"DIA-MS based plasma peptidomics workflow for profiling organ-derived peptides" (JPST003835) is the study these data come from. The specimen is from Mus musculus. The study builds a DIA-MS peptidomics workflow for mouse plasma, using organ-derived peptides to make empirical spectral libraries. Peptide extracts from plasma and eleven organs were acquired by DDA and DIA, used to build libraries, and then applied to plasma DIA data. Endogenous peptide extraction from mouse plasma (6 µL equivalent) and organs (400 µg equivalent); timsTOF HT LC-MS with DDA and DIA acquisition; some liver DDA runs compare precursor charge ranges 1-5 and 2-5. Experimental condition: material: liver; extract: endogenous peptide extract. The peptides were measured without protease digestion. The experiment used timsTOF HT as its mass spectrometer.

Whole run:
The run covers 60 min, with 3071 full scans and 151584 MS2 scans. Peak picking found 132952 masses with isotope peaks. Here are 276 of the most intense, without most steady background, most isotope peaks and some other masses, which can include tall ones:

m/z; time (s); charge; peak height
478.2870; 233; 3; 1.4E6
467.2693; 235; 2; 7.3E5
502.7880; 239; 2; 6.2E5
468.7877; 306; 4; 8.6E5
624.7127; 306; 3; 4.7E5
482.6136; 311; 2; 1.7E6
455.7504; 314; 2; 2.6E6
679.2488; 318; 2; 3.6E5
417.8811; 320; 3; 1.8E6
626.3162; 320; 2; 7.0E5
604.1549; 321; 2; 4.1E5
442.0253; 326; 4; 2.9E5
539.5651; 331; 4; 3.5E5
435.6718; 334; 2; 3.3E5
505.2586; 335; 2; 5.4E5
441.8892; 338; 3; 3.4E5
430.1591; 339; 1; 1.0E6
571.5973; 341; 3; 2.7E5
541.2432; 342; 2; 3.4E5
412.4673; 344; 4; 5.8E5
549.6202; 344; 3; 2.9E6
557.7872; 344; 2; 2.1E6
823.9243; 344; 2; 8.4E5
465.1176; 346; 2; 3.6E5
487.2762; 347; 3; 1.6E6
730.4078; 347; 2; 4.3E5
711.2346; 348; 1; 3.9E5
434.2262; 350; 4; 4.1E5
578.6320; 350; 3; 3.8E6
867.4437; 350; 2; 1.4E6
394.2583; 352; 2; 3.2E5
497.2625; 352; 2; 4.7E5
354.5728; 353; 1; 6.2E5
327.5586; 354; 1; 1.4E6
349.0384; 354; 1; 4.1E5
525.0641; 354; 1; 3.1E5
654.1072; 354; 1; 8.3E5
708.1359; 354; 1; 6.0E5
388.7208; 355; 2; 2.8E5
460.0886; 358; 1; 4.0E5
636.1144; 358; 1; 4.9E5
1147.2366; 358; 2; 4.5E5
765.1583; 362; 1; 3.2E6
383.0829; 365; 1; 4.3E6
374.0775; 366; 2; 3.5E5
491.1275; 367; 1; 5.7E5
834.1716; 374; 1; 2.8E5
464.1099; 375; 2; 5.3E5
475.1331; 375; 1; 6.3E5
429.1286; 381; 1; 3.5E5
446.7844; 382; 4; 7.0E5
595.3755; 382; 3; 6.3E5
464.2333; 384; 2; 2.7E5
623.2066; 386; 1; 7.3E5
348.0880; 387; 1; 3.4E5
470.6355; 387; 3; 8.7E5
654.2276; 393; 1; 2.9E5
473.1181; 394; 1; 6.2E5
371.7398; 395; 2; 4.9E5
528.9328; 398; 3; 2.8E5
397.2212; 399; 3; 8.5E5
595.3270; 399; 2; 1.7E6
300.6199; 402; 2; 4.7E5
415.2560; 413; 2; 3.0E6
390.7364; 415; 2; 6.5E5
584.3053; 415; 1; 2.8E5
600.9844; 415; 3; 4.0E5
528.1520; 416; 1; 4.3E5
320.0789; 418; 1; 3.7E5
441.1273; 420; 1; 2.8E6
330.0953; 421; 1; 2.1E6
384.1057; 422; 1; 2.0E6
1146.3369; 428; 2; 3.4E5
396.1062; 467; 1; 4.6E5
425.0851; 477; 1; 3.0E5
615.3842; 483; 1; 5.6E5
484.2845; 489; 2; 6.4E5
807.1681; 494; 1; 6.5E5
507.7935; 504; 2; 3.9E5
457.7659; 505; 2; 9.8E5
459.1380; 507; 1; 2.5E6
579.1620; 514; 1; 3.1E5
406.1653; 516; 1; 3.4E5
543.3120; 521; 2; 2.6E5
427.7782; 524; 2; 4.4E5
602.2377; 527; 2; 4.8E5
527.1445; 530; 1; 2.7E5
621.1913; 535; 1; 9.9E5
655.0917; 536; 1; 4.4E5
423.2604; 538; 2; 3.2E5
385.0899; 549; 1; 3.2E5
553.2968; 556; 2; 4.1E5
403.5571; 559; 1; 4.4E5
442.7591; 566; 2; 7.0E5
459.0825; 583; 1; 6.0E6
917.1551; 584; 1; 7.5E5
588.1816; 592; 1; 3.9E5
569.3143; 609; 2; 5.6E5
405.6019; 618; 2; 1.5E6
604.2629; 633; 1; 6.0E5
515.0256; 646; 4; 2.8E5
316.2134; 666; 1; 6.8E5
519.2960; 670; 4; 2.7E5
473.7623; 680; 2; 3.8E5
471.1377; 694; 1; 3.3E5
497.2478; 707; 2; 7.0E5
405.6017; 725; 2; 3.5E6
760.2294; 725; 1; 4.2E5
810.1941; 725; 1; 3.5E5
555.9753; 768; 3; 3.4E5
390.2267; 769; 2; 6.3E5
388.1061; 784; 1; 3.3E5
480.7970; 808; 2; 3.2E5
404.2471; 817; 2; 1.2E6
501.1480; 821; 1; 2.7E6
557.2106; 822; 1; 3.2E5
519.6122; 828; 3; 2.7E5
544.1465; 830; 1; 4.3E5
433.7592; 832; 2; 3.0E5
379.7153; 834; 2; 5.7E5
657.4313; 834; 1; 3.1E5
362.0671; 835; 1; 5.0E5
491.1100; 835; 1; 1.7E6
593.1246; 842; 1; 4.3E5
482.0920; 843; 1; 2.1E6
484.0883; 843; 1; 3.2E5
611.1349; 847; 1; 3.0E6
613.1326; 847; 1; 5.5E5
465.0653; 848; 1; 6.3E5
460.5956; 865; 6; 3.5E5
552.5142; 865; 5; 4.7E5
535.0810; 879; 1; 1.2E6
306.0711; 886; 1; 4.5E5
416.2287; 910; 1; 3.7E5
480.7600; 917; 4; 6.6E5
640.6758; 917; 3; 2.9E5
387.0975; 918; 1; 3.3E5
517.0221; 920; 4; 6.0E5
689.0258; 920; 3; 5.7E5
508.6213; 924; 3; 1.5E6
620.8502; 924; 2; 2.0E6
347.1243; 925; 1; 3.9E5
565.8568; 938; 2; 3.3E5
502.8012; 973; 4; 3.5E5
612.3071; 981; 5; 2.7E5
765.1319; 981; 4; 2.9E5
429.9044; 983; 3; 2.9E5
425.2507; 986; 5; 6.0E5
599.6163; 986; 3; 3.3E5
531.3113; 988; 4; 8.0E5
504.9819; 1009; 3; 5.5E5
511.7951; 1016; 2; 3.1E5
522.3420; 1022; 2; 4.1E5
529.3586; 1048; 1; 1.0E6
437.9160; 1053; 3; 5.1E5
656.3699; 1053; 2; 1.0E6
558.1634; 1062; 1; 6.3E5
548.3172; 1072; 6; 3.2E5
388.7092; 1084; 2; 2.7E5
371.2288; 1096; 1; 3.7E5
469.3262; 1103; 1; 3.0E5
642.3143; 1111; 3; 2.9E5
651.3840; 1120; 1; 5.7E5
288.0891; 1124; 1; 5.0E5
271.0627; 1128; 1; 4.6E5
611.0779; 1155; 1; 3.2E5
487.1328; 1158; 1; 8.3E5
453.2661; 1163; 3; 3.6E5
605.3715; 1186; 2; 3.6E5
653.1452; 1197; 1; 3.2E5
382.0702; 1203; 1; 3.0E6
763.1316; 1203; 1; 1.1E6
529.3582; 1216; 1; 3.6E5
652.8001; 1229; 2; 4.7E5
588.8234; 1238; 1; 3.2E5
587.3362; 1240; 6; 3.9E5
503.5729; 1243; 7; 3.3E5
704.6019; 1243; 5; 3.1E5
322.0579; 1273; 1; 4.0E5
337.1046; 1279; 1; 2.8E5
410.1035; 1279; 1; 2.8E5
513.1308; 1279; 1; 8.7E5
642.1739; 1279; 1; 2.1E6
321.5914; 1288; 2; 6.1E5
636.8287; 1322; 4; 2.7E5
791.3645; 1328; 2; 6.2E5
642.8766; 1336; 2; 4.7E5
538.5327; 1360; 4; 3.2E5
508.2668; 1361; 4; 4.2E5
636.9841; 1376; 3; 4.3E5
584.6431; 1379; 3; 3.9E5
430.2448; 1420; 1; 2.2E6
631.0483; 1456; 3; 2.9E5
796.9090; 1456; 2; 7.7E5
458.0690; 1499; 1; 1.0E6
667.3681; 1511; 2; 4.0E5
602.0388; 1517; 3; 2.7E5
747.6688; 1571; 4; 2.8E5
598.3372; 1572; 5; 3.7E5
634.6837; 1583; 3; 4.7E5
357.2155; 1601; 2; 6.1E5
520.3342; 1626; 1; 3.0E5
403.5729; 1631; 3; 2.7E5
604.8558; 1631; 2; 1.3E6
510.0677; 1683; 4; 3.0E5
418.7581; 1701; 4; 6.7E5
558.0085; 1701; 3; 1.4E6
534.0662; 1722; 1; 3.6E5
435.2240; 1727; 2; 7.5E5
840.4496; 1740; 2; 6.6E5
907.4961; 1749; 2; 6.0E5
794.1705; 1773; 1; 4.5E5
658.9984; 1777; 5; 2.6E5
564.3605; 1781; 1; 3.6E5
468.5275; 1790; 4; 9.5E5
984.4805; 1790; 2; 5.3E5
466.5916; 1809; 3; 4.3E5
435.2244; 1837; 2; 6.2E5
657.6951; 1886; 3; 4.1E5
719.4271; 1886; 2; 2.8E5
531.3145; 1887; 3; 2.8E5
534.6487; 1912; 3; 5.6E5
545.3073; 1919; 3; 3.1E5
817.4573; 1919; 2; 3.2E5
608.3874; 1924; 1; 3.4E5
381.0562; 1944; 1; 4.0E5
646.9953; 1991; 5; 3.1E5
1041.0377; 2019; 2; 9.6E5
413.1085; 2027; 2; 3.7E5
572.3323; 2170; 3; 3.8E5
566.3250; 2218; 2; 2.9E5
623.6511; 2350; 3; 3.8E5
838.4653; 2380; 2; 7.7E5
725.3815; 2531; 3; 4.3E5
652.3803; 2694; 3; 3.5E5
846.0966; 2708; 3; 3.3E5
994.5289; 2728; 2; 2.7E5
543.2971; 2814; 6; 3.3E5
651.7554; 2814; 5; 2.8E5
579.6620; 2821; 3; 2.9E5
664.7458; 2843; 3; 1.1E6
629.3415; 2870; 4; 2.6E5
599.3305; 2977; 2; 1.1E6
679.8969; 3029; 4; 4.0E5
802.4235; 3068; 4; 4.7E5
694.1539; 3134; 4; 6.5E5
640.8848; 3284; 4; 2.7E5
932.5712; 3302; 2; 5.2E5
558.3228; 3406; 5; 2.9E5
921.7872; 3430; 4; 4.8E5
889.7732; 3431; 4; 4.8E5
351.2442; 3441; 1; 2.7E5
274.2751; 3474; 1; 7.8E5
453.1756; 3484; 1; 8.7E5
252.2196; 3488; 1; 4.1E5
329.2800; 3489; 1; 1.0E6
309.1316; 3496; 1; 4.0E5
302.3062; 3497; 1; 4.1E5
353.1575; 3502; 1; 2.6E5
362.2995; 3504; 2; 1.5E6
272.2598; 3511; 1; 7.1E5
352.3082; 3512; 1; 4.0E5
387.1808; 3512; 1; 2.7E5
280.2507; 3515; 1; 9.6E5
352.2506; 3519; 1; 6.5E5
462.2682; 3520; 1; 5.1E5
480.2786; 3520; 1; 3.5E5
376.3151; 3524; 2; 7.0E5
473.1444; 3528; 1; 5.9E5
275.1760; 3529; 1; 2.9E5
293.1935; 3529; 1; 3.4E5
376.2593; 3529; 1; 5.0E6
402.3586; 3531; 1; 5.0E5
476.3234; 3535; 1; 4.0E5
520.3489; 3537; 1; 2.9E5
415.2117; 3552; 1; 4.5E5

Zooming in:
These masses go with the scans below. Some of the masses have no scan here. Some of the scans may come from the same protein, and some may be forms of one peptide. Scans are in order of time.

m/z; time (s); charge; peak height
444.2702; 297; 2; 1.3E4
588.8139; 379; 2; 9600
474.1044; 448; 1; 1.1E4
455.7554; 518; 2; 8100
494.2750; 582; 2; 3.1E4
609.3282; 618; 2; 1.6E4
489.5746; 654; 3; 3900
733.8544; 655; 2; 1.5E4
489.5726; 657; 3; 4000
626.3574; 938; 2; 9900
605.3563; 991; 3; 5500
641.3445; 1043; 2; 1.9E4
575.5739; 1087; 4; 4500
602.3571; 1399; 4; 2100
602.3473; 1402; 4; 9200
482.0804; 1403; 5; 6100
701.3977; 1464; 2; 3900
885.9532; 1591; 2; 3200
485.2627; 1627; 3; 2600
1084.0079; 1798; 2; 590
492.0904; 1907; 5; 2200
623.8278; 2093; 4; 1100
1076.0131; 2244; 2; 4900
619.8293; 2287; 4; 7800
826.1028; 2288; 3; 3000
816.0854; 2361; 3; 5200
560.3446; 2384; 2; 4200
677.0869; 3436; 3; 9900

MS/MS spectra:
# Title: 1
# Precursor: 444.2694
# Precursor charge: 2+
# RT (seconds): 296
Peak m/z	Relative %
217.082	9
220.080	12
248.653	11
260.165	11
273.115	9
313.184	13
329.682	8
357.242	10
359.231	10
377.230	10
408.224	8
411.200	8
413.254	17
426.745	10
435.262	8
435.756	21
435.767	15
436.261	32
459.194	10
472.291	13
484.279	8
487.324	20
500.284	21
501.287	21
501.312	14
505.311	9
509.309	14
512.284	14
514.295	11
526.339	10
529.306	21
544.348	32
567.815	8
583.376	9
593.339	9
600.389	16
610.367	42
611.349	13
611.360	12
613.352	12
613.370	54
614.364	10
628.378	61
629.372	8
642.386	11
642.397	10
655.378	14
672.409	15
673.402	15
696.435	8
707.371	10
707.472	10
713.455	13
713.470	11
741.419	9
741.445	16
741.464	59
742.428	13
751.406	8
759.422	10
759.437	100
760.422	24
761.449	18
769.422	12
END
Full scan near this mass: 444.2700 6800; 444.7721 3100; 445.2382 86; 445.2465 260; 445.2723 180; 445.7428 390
Peak labels:
260.165 → y2 +LQ
359.231 → y3 +V
487.324 → y4 +K
544.348 → y5 +G
672.409 → y6 +Q
759.437 → y7 +S
529.306 → b5
628.378 → b6 +V
741.464 → b7 +L
655.378 → y6-NH3
741.419 → y7-H2O
512.284 → b5-NH3
610.367 → b6-H2O
611.349 → b6-NH3
600.389 → a6
713.470 → a7
435.262 → precursor-H2O 2+
435.756 → precursor-NH3 2+
413.254 → QGKV internal
Match: KSQGKVLQ
Certainty: high
From: 10 kDa heat shock protein, mitochondrial (Hspe1, Q64433)

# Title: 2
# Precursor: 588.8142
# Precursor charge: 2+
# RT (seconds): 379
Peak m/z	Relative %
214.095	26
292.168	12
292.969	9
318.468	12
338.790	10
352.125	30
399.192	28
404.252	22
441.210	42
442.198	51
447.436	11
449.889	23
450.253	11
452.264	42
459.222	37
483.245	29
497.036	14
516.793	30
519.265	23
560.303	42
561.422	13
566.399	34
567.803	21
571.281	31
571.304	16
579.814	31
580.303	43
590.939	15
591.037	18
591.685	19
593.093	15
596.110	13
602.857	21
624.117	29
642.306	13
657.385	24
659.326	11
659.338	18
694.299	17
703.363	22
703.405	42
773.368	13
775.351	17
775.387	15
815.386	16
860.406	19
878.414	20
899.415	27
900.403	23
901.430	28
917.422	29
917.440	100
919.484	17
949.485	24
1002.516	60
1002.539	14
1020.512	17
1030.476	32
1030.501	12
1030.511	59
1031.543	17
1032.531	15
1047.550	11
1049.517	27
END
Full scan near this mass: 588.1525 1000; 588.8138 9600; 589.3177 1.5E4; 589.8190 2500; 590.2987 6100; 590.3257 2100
Peak labels:
404.252 → y4
949.485 → y9
1020.512 → y10 +A
659.326 → b6
773.368 → b7 +N
860.406 → b8 +S
917.422 → b9 +G
459.222 → b9 2+
1030.511 → b10 +I
1002.516 → y10-H2O
642.306 → b6-NH3
899.415 → b9-H2O
900.403 → b9-NH3
579.814 → precursor-H2O 2+
580.303 → precursor-NH3 2+
Match: RAQTMANSGIK
Certainty: high
From: Aminoacyl tRNA synthase complex-interacting multifunctional protein 1 (Aimp1, P31230)

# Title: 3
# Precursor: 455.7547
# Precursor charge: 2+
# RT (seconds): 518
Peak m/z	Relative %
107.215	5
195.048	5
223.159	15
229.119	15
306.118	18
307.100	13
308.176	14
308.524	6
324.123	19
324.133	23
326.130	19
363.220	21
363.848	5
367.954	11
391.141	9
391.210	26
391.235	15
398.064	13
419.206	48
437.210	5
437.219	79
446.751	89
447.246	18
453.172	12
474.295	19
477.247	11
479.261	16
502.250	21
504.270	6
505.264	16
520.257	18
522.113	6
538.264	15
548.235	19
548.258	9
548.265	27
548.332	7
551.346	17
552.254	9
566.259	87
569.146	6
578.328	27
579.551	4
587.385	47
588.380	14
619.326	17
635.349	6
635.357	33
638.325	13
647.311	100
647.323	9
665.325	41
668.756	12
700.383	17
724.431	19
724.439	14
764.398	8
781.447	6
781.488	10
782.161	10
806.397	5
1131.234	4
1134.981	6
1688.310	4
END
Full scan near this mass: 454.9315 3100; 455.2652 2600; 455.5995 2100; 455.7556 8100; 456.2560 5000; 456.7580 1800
Peak labels:
474.295 → y4
587.385 → y5 +I
724.439 → y6 +H
391.235 → y7 2+ +G
324.133 → b3 +EGH
437.210 → b4 +I
566.259 → b5 +E
665.325 → b6 +V
764.398 → b7 +V
306.118 → b3-H2O
419.206 → b4-H2O
647.311 → b6-H2O
538.264 → a5
446.751 → precursor-H2O 2+
447.246 → precursor-NH3 2+
229.119 → EV internal
308.176 → GHI internal
437.219 → GHIE internal
479.261 → HIEV internal
Match: EGHIEVVK
Certainty: high
From: Glutaminase liver isoform, mitochondrial (Gls2, Q571F8)

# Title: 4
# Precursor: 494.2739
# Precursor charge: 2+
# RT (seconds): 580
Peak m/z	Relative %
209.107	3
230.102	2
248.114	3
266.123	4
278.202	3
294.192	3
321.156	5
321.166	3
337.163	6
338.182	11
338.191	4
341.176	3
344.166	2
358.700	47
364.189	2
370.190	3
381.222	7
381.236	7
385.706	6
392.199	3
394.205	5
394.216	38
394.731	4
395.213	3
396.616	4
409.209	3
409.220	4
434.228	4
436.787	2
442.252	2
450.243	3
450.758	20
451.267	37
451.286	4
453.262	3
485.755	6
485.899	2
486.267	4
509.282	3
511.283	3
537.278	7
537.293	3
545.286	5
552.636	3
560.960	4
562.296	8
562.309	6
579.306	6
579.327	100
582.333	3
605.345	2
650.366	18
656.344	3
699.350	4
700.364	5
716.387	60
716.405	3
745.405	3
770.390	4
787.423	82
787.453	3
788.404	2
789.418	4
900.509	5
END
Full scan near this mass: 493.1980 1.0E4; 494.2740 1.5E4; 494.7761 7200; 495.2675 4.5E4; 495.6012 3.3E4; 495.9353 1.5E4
Peak labels:
338.182 → y2 +YR
451.267 → y3 +I
579.327 → y4 +Q
716.387 → y5 +H
358.700 → y5 2+
787.423 → y6 +A
394.216 → y6 2+
900.509 → y7 +L
450.758 → y7 2+
409.220 → b4
537.278 → b5 +Q
650.366 → b6 +I
321.156 → y2-NH3
562.296 → y4-NH3
770.390 → y6-NH3
385.706 → y6-NH3 2+
509.282 → a5
485.755 → precursor-NH3 2+
266.123 → HQ internal
337.163 → AHQ internal
Match: SLAHQIYR
Certainty: high
From: 3-hydroxyisobutyrate dehydrogenase, mitochondrial (Hibadh, Q99L13)

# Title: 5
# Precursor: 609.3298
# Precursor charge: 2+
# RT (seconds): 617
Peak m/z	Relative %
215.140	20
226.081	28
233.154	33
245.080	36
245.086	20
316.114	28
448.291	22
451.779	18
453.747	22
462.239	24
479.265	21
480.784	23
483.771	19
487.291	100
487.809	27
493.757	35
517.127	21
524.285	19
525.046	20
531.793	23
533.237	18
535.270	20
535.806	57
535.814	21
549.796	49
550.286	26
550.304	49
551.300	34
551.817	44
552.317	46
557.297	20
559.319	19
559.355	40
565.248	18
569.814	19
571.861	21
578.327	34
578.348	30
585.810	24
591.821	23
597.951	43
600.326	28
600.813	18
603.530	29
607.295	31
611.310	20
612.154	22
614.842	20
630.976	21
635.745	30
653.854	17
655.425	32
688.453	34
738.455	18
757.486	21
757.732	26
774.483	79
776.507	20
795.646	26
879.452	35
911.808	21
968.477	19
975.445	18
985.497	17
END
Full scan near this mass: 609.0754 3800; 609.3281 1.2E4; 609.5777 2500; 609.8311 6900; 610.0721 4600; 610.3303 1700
Peak labels:
233.154 → y2 +LT
559.355 → y5 +RGI
774.483 → y7 +SK
451.779 → y8 2+ +Q
487.291 → y9 2+ +A
551.817 → y10 2+ +E
245.080 → b2 +DE
316.114 → b3 +A
985.497 → b9
549.796 → b10 2+ +L
215.140 → y2-H2O
968.477 → b9-NH3
600.326 → precursor-H2O 2+
600.813 → precursor-NH3 2+
552.317 → y10 2+ M+1
Match: DEAQSKRGILT
Certainty: high
From: Actin, cytoplasmic 2 (Actg1, P63260) (or a close relative)

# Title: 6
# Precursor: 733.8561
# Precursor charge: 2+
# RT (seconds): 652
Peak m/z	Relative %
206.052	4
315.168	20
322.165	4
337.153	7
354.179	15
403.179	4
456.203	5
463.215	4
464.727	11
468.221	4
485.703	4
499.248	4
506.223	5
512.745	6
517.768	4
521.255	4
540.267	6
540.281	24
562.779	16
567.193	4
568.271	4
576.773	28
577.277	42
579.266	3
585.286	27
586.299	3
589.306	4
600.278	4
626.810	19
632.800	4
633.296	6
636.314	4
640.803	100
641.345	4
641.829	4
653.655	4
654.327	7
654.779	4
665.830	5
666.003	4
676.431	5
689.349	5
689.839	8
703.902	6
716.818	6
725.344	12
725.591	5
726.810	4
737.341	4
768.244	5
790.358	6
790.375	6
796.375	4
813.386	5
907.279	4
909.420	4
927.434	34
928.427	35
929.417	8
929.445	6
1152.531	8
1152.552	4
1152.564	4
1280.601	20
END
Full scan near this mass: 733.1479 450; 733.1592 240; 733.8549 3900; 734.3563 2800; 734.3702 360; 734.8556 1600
Peak labels:
315.168 → y3 +QPA
540.281 → y5 +PQ
654.327 → y6 +N
568.271 → y10 2+
600.278 → b5
813.386 → b7 +NV
927.434 → b8 +N
512.745 → b9 2+ +P
1152.531 → b10 +Q
576.773 → b10 2+
1280.601 → b11 +Q
640.803 → b11 2+
909.420 → b8-H2O
725.344 → precursor-NH3 2+
354.179 → PQQ internal
463.215 → PPHM internal
468.221 → NPQQ internal
Match: HPPHMNVNPQQPA
Certainty: high
From: Inositol 1,4,5-trisphosphate-gated calcium channel ITPR1 (Itpr1, P11881)

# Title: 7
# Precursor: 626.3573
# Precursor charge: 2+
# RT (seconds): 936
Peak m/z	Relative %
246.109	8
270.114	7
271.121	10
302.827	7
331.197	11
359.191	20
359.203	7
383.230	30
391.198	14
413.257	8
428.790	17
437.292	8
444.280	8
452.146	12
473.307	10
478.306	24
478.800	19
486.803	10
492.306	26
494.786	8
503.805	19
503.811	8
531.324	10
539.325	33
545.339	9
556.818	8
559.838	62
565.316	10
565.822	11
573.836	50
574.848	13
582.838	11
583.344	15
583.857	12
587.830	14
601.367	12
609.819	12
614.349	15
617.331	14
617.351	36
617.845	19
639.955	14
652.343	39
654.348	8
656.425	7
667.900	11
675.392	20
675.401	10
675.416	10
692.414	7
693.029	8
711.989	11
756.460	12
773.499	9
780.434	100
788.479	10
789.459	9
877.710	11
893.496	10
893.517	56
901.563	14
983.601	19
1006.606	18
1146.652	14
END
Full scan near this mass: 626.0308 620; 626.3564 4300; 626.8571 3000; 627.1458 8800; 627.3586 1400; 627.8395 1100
Peak labels:
652.343 → y5
780.434 → y6 +K
893.517 → y7 +L
1006.606 → y8 +I
503.805 → y8 2+
539.325 → y9 2+ +A
582.838 → y10 2+ +S
246.109 → b3 +SSA
359.191 → b4 +I
756.460 → b7 +LKR
983.601 → b9 +NL
492.306 → b9 2+
1146.652 → b10 +Y
573.836 → b10 2+
583.344 → b6-NH3
565.316 → b10-NH3 2+
331.197 → a4
617.351 → precursor-H2O 2+
617.845 → precursor-NH3 2+
391.198 → NLY internal
565.822 → b10-NH3 2+ M+1
Match: SSAILKRNLYS
Certainty: high
From: All-trans-retinol 13,14-reductase (Retsat, Q64FW2)

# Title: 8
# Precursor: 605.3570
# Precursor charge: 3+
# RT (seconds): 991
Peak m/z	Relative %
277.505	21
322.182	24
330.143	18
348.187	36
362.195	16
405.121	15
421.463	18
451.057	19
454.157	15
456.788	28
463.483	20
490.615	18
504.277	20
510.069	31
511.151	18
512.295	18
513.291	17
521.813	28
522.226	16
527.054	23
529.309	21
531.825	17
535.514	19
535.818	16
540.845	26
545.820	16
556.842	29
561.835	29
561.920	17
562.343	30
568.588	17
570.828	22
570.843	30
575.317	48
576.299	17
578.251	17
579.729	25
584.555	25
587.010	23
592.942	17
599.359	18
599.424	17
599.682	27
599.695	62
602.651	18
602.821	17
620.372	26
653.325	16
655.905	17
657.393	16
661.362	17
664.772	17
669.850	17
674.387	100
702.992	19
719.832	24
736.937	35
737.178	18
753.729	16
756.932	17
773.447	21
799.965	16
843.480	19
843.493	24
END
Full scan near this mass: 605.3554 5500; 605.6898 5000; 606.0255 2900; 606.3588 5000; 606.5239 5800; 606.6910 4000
Peak labels:
348.187 → y4
504.277 → y6 +VG
575.317 → y7 +A
674.387 → y8 +V
773.447 → y9 +V
799.965 → y17 2+
843.480 → y18 2+ +S
529.309 → b5
570.843 → b11 2+
620.372 → b12 2+ +V
655.905 → b13 2+ +A
512.295 → b10-H2O 2+
561.835 → b11-H2O 2+
599.359 → precursor-H2O 3+
599.682 → precursor-NH3 3+
Match: KSQGKVLQATVVAVGSGGK
Certainty: fairly high
From: 10 kDa heat shock protein, mitochondrial (Hspe1, Q64433)

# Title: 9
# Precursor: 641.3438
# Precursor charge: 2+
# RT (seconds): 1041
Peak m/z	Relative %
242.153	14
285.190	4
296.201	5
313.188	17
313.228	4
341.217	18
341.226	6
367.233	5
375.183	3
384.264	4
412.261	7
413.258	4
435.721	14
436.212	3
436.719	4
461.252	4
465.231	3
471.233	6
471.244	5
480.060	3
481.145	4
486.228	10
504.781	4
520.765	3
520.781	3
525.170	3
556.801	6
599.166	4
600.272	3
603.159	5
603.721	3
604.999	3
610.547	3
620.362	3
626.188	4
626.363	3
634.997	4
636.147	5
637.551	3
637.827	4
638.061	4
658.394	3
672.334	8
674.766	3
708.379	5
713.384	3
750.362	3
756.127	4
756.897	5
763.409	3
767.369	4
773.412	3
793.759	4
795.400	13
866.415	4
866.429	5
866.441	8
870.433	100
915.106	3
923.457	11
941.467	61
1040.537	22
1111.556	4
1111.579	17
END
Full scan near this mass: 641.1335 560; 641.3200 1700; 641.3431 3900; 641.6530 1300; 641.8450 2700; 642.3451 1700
Peak labels:
486.228 → y5
672.334 → y7 +SV
870.433 → y9 +PT
435.721 → y9 2+
941.467 → y10 +A
471.233 → y10 2+
1040.537 → y11 +V
520.765 → y11 2+
1111.579 → y12 +A
242.153 → b3 +AVA
341.217 → b4 +V
412.261 → b5 +A
923.457 → y10-H2O
Match: AVAVAPTSVHSSVG
Certainty: fairly high
From: Ribosome-binding protein 1 (Rrbp1, Q99PL5)

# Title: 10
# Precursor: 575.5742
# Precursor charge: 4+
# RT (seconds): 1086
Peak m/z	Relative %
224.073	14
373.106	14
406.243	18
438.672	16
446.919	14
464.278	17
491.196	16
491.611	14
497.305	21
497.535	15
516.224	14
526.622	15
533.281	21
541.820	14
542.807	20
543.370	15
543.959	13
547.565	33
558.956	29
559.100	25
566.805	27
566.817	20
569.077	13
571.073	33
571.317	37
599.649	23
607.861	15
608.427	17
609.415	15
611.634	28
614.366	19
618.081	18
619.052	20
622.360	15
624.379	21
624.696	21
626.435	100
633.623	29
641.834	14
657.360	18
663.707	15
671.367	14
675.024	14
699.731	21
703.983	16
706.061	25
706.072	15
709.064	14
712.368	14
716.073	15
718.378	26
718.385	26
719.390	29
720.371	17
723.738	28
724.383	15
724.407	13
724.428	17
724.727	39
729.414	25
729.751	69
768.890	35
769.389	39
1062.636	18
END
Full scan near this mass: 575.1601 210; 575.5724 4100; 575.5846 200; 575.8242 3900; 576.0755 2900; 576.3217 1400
Peak labels:
626.435 → y5
1062.636 → y9
624.379 → y16 3+
729.414 → y19 3+ +AED
768.890 → b14 2+
718.385 → b19 3+
609.415 → y5-NH3
571.073 → precursor-H2O 4+
571.317 → precursor-NH3 4+
769.389 → b14 2+ M+1
Match: [Acetyl]-AAEDPATRRVQVAEHPRLLK
Certainty: fairly high
From: N-acetylgalactosamine kinase (Galk2, Q68FH4)

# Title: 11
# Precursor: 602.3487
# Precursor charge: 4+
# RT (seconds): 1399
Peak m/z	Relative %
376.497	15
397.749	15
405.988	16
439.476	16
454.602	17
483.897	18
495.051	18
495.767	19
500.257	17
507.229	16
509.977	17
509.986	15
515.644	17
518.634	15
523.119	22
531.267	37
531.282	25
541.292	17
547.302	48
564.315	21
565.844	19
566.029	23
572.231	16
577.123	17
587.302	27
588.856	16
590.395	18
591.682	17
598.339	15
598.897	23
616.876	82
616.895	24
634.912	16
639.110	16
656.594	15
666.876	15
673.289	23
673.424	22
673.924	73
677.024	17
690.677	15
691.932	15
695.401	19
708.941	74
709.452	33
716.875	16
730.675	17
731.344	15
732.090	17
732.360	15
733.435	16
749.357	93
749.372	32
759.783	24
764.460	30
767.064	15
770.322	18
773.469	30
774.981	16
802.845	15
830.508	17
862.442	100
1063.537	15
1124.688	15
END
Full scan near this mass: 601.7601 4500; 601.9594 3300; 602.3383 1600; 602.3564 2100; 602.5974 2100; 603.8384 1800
Peak labels:
733.435 → y6
616.876 → y11 2+
673.424 → y12 2+ +L
708.941 → y13 2+ +A
515.644 → y14 3+ +Q
591.682 → y16 3+ +DL
547.302 → b4
749.357 → b6 +SD
862.442 → b7 +L
531.267 → b9 2+ +QA
764.460 → y14-NH3 2+
731.344 → b6-H2O
Match: RNLYSDLQALGSKVKAQKKKM
Certainty: fairly high
From: All-trans-retinol 13,14-reductase (Retsat, Q64FW2)

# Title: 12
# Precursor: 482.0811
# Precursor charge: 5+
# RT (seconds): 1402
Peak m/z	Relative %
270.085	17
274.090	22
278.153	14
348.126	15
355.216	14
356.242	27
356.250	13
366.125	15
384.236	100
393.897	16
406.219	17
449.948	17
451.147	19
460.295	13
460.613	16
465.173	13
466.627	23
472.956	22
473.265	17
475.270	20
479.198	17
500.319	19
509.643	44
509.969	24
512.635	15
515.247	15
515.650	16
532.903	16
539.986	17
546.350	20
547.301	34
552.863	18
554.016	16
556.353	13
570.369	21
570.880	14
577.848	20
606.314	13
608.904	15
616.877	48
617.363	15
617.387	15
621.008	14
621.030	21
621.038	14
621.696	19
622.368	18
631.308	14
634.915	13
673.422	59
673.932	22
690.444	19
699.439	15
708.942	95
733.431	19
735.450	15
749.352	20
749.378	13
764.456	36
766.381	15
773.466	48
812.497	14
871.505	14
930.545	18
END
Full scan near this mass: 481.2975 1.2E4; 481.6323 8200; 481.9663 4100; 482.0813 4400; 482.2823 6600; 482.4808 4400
Same neutral mass as scan 11, at another charge and at about the same time. Shared peaks include scan 11's b4, b6, y6, y11 2+, y12 2+, y13 2+ and y14 3+.
Peak labels:
278.153 → y2 +KM
733.431 → y6
616.877 → y11 2+
673.422 → y12 2+ +L
708.942 → y13 2+ +A
472.956 → y13 3+
515.650 → y14 3+ +Q
930.545 → y17 2+ +SDL
384.236 → b3 +RNL
547.301 → b4 +Y
749.352 → b6 +SD
764.456 → y14-NH3 2+
356.242 → a3
Match: RNLYSDLQALGSKVKAQKKKM
Certainty: fairly high
From: All-trans-retinol 13,14-reductase (Retsat, Q64FW2)

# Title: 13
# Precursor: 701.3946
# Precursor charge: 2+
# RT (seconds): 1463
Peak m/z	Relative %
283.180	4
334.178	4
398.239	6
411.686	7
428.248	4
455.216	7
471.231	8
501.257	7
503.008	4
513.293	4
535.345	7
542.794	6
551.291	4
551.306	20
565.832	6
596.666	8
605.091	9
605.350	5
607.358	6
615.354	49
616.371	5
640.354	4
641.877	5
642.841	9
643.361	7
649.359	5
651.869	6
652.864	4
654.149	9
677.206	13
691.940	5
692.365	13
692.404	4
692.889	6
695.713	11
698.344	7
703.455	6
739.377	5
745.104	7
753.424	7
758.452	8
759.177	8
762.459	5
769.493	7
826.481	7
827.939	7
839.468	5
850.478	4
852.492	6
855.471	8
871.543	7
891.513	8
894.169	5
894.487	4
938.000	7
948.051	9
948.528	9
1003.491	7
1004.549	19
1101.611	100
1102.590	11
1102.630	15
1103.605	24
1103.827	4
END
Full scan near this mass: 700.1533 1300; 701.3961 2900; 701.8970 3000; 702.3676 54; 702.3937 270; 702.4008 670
Peak labels:
649.359 → y5
762.459 → y6 +L
1004.549 → y10
1101.611 → y11 +P
551.306 → y11 2+
615.354 → y12 2+ +K
398.239 → b4
753.424 → b9
852.492 → b10 +V
542.794 → y11-NH3 2+
283.180 → b3-H2O
551.291 → b7-H2O
692.889 → precursor-NH3 2+
Match: ATKPGGGALVFREV
Certainty: fairly high
From: N-acetylgalactosamine kinase (Galk2, Q68FH4)

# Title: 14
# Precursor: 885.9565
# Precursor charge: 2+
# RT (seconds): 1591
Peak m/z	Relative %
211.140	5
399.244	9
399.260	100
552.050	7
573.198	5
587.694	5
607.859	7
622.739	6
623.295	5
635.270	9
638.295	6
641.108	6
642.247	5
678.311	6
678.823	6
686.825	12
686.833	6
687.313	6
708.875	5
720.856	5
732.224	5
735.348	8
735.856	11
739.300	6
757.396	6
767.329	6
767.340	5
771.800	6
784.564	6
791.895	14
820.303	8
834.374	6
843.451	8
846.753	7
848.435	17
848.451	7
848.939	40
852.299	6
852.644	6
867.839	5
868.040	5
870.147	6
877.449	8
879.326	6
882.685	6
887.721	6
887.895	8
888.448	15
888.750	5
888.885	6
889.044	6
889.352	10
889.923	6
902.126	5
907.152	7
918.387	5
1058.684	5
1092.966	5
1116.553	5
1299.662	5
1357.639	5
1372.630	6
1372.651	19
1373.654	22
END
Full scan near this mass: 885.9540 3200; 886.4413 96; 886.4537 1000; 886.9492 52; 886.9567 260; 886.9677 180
Peak labels:
399.260 → y4
757.396 → y15 2+
918.387 → b9
1372.651 → b13
686.825 → b13 2+
735.348 → b14 2+ +P
791.895 → b15 2+ +L
848.435 → b16 2+ +I
678.311 → b13-NH3 2+
877.449 → precursor-NH3 2+
735.856 → b14 2+ M+1
1373.654 → b13 M+1
Match: QESQDVSGSRQAVPLIG
Certainty: fairly high
From: Cyclin-dependent kinase inhibitor 1B (Cdkn1b, P46414)

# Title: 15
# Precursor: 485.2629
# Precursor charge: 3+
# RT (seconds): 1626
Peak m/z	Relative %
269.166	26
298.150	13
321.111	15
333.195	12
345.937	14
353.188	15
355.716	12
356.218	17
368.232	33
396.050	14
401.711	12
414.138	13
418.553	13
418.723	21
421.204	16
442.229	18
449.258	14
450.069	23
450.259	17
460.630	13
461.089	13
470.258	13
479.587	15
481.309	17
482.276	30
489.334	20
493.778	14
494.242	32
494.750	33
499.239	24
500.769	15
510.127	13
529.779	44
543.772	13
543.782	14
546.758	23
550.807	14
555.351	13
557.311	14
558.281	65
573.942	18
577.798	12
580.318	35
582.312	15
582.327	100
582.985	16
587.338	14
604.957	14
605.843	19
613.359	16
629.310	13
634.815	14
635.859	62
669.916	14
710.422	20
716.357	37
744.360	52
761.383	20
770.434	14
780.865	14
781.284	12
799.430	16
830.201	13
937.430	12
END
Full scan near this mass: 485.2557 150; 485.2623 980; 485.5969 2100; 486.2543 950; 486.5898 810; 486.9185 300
Peak labels:
269.166 → y2 +LH
368.232 → y3 +V
582.327 → y5 +DV
710.422 → y6 +K
355.716 → y6 2+
558.281 → b4
744.360 → b5 +W
494.242 → b7 2+ +KD
543.782 → b8 2+ +V
479.587 → precursor-NH3 3+
Match: SRQWWKDVVLH
Certainty: high
From: Haloacid dehalogenase-like hydrolase domain-containing protein 3 (Hdhd3, Q9CYW4)

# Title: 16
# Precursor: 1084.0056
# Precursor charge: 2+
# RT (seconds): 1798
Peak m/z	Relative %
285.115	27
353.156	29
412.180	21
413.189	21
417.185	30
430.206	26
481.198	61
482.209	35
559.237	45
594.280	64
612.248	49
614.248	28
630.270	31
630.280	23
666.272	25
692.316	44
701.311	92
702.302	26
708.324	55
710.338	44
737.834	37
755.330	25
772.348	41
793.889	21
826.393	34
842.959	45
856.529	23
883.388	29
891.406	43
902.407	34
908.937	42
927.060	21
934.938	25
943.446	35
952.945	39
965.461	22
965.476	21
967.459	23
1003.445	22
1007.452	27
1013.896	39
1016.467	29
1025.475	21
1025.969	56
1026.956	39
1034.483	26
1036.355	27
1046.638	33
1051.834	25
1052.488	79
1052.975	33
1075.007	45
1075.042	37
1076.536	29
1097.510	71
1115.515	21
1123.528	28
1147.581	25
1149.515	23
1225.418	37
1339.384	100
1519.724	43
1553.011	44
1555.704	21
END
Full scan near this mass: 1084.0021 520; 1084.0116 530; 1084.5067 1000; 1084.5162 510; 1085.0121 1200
Peak labels:
481.198 → y4
594.280 → y5 +L
708.324 → y6 +N
965.461 → y8 +KE
1052.488 → y9 +S
559.237 → b5
630.270 → b6 +A
701.311 → b7 +A
772.348 → b8 +A
1115.515 → b11 +ETL
1025.475 → b19 2+
1034.483 → y9-H2O
1519.724 → y14-H2O
412.180 → b4-H2O
883.388 → b9-H2O
1097.510 → b11-H2O
943.446 → b18-NH3 2+
1016.467 → b19-H2O 2+
1075.007 → precursor-H2O 2+
Match: ETQAEAAAETLSKENLESM[Oxidation]V
Certainty: high
From: Glutaminase liver isoform, mitochondrial (Gls2, Q571F8)

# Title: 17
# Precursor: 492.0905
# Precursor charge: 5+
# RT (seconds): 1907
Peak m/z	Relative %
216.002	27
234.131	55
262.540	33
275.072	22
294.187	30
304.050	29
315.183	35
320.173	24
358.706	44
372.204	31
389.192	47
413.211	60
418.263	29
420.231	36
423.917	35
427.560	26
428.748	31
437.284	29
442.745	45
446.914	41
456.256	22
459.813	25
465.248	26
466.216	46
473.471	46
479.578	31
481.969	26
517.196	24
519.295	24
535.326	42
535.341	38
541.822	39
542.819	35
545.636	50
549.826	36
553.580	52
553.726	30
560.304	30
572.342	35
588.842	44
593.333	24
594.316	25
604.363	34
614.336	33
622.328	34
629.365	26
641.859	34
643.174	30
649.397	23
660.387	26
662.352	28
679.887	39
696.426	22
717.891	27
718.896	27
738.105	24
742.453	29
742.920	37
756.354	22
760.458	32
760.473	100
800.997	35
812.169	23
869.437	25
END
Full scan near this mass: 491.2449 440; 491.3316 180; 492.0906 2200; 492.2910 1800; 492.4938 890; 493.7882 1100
Peak labels:
294.187 → y2 +FK
535.326 → y4 +QL
760.473 → y6 +PK
437.284 → y7 2+ +L
372.204 → b6 2+
428.748 → b7 2+ +I
542.819 → y9-NH3 2+
420.231 → b7-NH3 2+
Match: NLQHLHITGNKVDILPKQLFK
Certainty: fairly high
From: Volume-regulated anion channel subunit LRRC8D (Lrrc8d, Q8BGR2)

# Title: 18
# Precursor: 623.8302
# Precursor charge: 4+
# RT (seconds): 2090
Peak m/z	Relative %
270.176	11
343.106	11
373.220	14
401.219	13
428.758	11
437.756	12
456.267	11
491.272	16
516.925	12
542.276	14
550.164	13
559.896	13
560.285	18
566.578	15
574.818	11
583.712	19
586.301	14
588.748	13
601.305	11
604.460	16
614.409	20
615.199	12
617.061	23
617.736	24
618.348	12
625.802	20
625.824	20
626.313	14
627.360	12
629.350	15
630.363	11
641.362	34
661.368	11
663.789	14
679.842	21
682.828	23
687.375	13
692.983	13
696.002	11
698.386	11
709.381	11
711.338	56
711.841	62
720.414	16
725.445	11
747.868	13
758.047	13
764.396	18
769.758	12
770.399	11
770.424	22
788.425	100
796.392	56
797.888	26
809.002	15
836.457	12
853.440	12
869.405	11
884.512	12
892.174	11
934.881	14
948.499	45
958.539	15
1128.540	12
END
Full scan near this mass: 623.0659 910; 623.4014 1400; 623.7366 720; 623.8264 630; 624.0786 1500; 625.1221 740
Peak labels:
720.414 → y6
948.499 → y8 +PM
560.285 → y10 2+ +GN
625.802 → y11 2+ +M
682.828 → y12 2+ +N
711.338 → y13 2+ +G
796.392 → y15 2+ +GL
641.362 → b7
788.425 → b8 +F
958.539 → b10 +IG
687.375 → b14 2+
770.424 → b8-H2O
764.396 → b16-NH3 2+
401.219 → PVGF internal
542.276 → PMAKN internal
711.841 → y13 2+ M+1
Match: ASKTPVGFIGLGNMGNPMAKNLM[Oxidation]K
Certainty: medium
Other possibilities: ASKTPVGFIGLGNMGNPM[Oxidation]AKNLMK (very low)
These differ only in where the modification sits.
From: 3-hydroxyisobutyrate dehydrogenase, mitochondrial (Hibadh, Q99L13)

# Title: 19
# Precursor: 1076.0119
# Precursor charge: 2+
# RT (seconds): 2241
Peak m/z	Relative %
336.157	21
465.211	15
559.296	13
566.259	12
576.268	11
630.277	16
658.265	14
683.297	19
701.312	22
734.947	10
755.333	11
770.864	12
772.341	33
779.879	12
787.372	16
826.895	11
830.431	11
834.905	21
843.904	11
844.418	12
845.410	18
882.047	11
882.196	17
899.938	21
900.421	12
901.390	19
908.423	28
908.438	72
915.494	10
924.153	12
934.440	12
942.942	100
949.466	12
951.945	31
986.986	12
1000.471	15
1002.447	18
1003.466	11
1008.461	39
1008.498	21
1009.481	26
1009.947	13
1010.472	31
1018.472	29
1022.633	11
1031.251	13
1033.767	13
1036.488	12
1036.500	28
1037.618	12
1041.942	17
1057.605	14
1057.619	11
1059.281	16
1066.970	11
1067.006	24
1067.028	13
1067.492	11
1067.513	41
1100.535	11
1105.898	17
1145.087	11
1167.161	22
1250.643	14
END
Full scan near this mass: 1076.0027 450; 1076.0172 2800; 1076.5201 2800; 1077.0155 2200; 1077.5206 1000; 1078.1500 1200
Relative to scan 16, this peptide measures about 15.99 Da lighter. Shared peaks include scan 16's b6, b7 and b8. Moved by the same mass: scan 16's y4 to 465.211, y8 to 949.466, y9 to 1036.500.
Peak labels:
336.157 → y3 +SMV
465.211 → y4 +E
949.466 → y8
1036.500 → y9 +S
1250.643 → y11 +TL
630.277 → b6
701.312 → b7 +A
772.341 → b8 +A
901.390 → b9 +E
1002.447 → b10 +T
787.372 → b15 2+
843.904 → b16 2+ +L
908.438 → b17 2+ +E
951.945 → b18 2+ +S
1018.472 → y9-H2O
683.297 → b7-H2O
755.333 → b8-NH3
834.905 → b16-H2O 2+
899.938 → b17-NH3 2+
942.942 → b18-H2O 2+
1008.461 → b19-H2O 2+
1067.006 → precursor-H2O 2+
1067.492 → precursor-NH3 2+
1067.513 → precursor-H2O 2+ M+1
Match: ETQAEAAAETLSKENLESMV
Certainty: high
From: Glutaminase liver isoform, mitochondrial (Gls2, Q571F8)

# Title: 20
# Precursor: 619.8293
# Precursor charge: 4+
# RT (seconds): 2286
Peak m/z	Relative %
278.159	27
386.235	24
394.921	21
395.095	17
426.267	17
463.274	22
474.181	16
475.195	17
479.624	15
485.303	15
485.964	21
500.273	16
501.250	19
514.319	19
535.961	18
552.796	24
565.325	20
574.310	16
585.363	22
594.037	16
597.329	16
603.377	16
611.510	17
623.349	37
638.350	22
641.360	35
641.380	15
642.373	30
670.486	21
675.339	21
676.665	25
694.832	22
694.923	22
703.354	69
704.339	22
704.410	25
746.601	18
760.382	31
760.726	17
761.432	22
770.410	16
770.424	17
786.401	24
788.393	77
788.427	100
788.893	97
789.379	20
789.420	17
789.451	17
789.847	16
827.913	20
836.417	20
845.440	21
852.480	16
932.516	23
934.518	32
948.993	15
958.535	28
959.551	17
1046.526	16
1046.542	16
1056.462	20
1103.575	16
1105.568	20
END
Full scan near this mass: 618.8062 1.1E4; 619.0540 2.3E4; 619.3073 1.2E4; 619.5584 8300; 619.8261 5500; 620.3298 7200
Peak labels:
278.159 → y2 +MK
704.410 → y6
932.516 → y8 +PM
1046.542 → y9 +N
1103.575 → y10 +G
703.354 → y13 2+ +GNM
788.393 → y15 2+ +GL
641.360 → b7
788.427 → b8 +F
958.535 → b10 +IG
694.832 → y13-NH3 2+
836.417 → y16-NH3 2+
623.349 → b7-H2O
770.424 → b8-H2O
788.893 → y15 2+ M+1
Match: ASKTPVGFIGLGNMGNPMAKNLMK
Certainty: fairly high
From: 3-hydroxyisobutyrate dehydrogenase, mitochondrial (Hibadh, Q99L13)

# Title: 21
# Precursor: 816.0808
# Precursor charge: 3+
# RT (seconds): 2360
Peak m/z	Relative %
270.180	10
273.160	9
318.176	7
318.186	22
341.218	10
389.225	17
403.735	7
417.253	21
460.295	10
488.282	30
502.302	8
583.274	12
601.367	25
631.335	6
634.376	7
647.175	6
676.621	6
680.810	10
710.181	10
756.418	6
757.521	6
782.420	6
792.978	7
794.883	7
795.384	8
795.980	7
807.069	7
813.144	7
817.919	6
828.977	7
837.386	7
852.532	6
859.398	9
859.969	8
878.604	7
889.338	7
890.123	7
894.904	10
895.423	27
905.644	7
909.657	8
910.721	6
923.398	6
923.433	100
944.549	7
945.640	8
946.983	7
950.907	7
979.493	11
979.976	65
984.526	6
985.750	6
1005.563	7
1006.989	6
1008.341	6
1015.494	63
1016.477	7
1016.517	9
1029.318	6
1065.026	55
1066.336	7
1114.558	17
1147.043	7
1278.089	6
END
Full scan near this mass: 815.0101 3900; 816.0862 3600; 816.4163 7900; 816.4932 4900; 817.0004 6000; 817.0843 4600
Peak labels:
583.274 → y10 2+
794.883 → y13 2+ +YFL
859.398 → y14 2+ +E
923.433 → y16 2+ +GA
979.976 → y17 2+ +L
1015.494 → y18 2+ +A
1065.026 → y19 2+ +V
1114.558 → y20 2+ +V
318.176 → b3 +AFV
417.253 → b4 +V
488.282 → b5 +A
601.367 → b6 +L
1006.989 → y18-NH3 2+
460.295 → a5
270.180 → VVA internal
341.218 → VALG internal
795.384 → y13 2+ M+1
Match: AFVVALGAEYFLDSQNGDKKHH
Certainty: fairly high
From: NADH dehydrogenase [ubiquinone] 1 beta subcomplex subunit 3 (Ndufb3, Q9CQZ6)

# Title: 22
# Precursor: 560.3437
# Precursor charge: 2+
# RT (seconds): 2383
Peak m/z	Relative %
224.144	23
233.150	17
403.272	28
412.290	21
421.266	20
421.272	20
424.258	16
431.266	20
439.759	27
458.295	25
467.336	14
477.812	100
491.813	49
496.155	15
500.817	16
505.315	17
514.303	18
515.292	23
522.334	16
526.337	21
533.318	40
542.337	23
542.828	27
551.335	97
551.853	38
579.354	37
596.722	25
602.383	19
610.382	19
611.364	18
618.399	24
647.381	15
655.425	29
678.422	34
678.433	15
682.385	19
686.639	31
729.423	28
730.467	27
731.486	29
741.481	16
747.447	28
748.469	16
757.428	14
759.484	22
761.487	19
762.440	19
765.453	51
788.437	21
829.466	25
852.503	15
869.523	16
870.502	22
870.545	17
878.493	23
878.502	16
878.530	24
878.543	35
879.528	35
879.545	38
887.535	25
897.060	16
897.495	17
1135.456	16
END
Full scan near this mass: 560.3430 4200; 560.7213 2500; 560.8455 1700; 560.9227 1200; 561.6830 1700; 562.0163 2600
Peak labels:
233.150 → y2 +LT
678.422 → y6
765.453 → y7 +S
878.530 → y8 +L
887.535 → b8
500.817 → b9 2+ +L
747.447 → y7-H2O
431.266 → y8-NH3 2+
224.144 → b2-H2O
424.258 → b4-H2O
757.428 → b7-NH3
869.523 → b8-H2O
870.502 → b8-NH3
491.813 → b9-H2O 2+
551.335 → precursor-H2O 2+
Match: QLLSKFGLLT
Certainty: high
From: All-trans-retinol 13,14-reductase (Retsat, Q64FW2)

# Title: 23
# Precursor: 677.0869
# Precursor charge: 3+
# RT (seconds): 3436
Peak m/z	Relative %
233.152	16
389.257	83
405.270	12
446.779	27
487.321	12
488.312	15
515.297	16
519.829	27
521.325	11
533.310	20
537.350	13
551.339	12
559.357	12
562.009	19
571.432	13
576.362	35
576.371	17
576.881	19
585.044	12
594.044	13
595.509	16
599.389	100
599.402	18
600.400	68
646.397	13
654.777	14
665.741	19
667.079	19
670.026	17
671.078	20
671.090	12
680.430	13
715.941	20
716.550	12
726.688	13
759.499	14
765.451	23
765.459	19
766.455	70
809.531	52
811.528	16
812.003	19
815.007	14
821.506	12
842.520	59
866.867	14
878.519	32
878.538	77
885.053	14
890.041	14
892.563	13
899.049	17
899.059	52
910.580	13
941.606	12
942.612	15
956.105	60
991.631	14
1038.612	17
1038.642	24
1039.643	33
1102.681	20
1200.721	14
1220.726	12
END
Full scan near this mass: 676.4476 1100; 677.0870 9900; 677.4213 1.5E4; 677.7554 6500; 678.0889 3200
Compared with scan 22, this peptide measures about 909.57 Da heavier. Recurring here: scan 22's y2, y7 and y8.
Peak labels:
233.152 → y2 +LT
765.451 → y7
878.538 → y8 +L
991.631 → y9 +L
1220.726 → y11 +TQ
715.941 → y13 2+ +PL
389.257 → b3 +KFL
599.389 → b5 +PL
809.531 → b7 +PL
405.270 → b7 2+
910.580 → b8 +T
1038.642 → b9 +Q
519.829 → b9 2+
576.362 → b10 2+ +L
842.520 → b15 2+
899.059 → b16 2+ +L
551.339 → y10-H2O 2+
812.003 → y15-H2O 2+
892.563 → b8-H2O
446.779 → b8-H2O 2+
890.041 → b16-H2O 2+
671.078 → precursor-H2O 3+
Match: KFLPLPLTQLLSKFGLLT
Certainty: high
From: All-trans-retinol 13,14-reductase (Retsat, Q64FW2)

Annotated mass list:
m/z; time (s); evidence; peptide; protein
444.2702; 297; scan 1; KSQGKVLQ; Hspe1
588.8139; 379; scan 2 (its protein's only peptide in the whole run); RAQTMANSGIK; Aimp1 (rests on one peptide)
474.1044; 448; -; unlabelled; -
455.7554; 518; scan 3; EGHIEVVK; Gls2
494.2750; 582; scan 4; SLAHQIYR; Hibadh
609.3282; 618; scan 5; DEAQSKRGILT; Actg1 (or a close relative)
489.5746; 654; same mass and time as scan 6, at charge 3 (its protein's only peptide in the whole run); HPPHMNVNPQQPA; Itpr1 (rests on one peptide)
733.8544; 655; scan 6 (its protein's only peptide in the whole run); HPPHMNVNPQQPA; Itpr1 (rests on one peptide)
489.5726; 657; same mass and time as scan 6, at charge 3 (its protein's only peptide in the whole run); HPPHMNVNPQQPA; Itpr1 (rests on one peptide)
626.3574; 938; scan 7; SSAILKRNLYS; Retsat
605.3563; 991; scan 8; KSQGKVLQATVVAVGSGGK; Hspe1
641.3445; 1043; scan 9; AVAVAPTSVHSSVG; Rrbp1
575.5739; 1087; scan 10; [Acetyl]-AAEDPATRRVQVAEHPRLLK; Galk2
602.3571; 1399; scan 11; RNLYSDLQALGSKVKAQKKKM; Retsat
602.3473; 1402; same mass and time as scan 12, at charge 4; RNLYSDLQALGSKVKAQKKKM; Retsat
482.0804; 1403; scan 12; RNLYSDLQALGSKVKAQKKKM; Retsat
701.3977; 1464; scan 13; ATKPGGGALVFREV; Galk2
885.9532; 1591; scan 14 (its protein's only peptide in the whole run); QESQDVSGSRQAVPLIG; Cdkn1b (rests on one peptide)
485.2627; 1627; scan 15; SRQWWKDVVLH; Hdhd3
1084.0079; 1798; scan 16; ETQAEAAAETLSKENLESM[Oxidation]V; Gls2
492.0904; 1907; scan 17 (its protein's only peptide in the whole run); NLQHLHITGNKVDILPKQLFK; Lrrc8d (rests on one peptide)
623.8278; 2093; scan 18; ASKTPVGFIGLGNMGNPMAKNLM[Oxidation]K (site uncertain); Hibadh
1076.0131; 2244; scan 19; ETQAEAAAETLSKENLESMV; Gls2
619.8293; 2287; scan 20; ASKTPVGFIGLGNMGNPMAKNLMK; Hibadh
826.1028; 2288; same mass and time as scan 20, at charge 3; ASKTPVGFIGLGNMGNPMAKNLMK; Hibadh
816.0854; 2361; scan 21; AFVVALGAEYFLDSQNGDKKHH; Ndufb3
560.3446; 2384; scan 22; QLLSKFGLLT; Retsat
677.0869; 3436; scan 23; KFLPLPLTQLLSKFGLLT; Retsat

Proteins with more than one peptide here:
- Scans 1 and 8: 2 peptides of 10 kDa heat shock protein, mitochondrial (Hspe1, Q64433). These scans cover residues 36-54 of its 102 residues.
- Scans 3, 16 and 19: 2 peptides of Glutaminase liver isoform, mitochondrial (Gls2, Q571F8). These scans cover residues 529-536 and 583-602 of its 602 residues.
- Scans 4, 18 and 20: 2 peptides of 3-hydroxyisobutyrate dehydrogenase, mitochondrial (Hibadh, Q99L13). These scans cover residues 36-59 and 303-310 of its 335 residues.
- Scans 7, 11, 12, 22 and 23: 4 peptides of All-trans-retinol 13,14-reductase (Retsat, Q64FW2). These scans cover residues 211-228 and 583-609 of its 609 residues.
- Scans 10 and 13: 2 peptides of N-acetylgalactosamine kinase (Galk2, Q68FH4). These scans cover residues 2-21 and 445-458 of its 458 residues.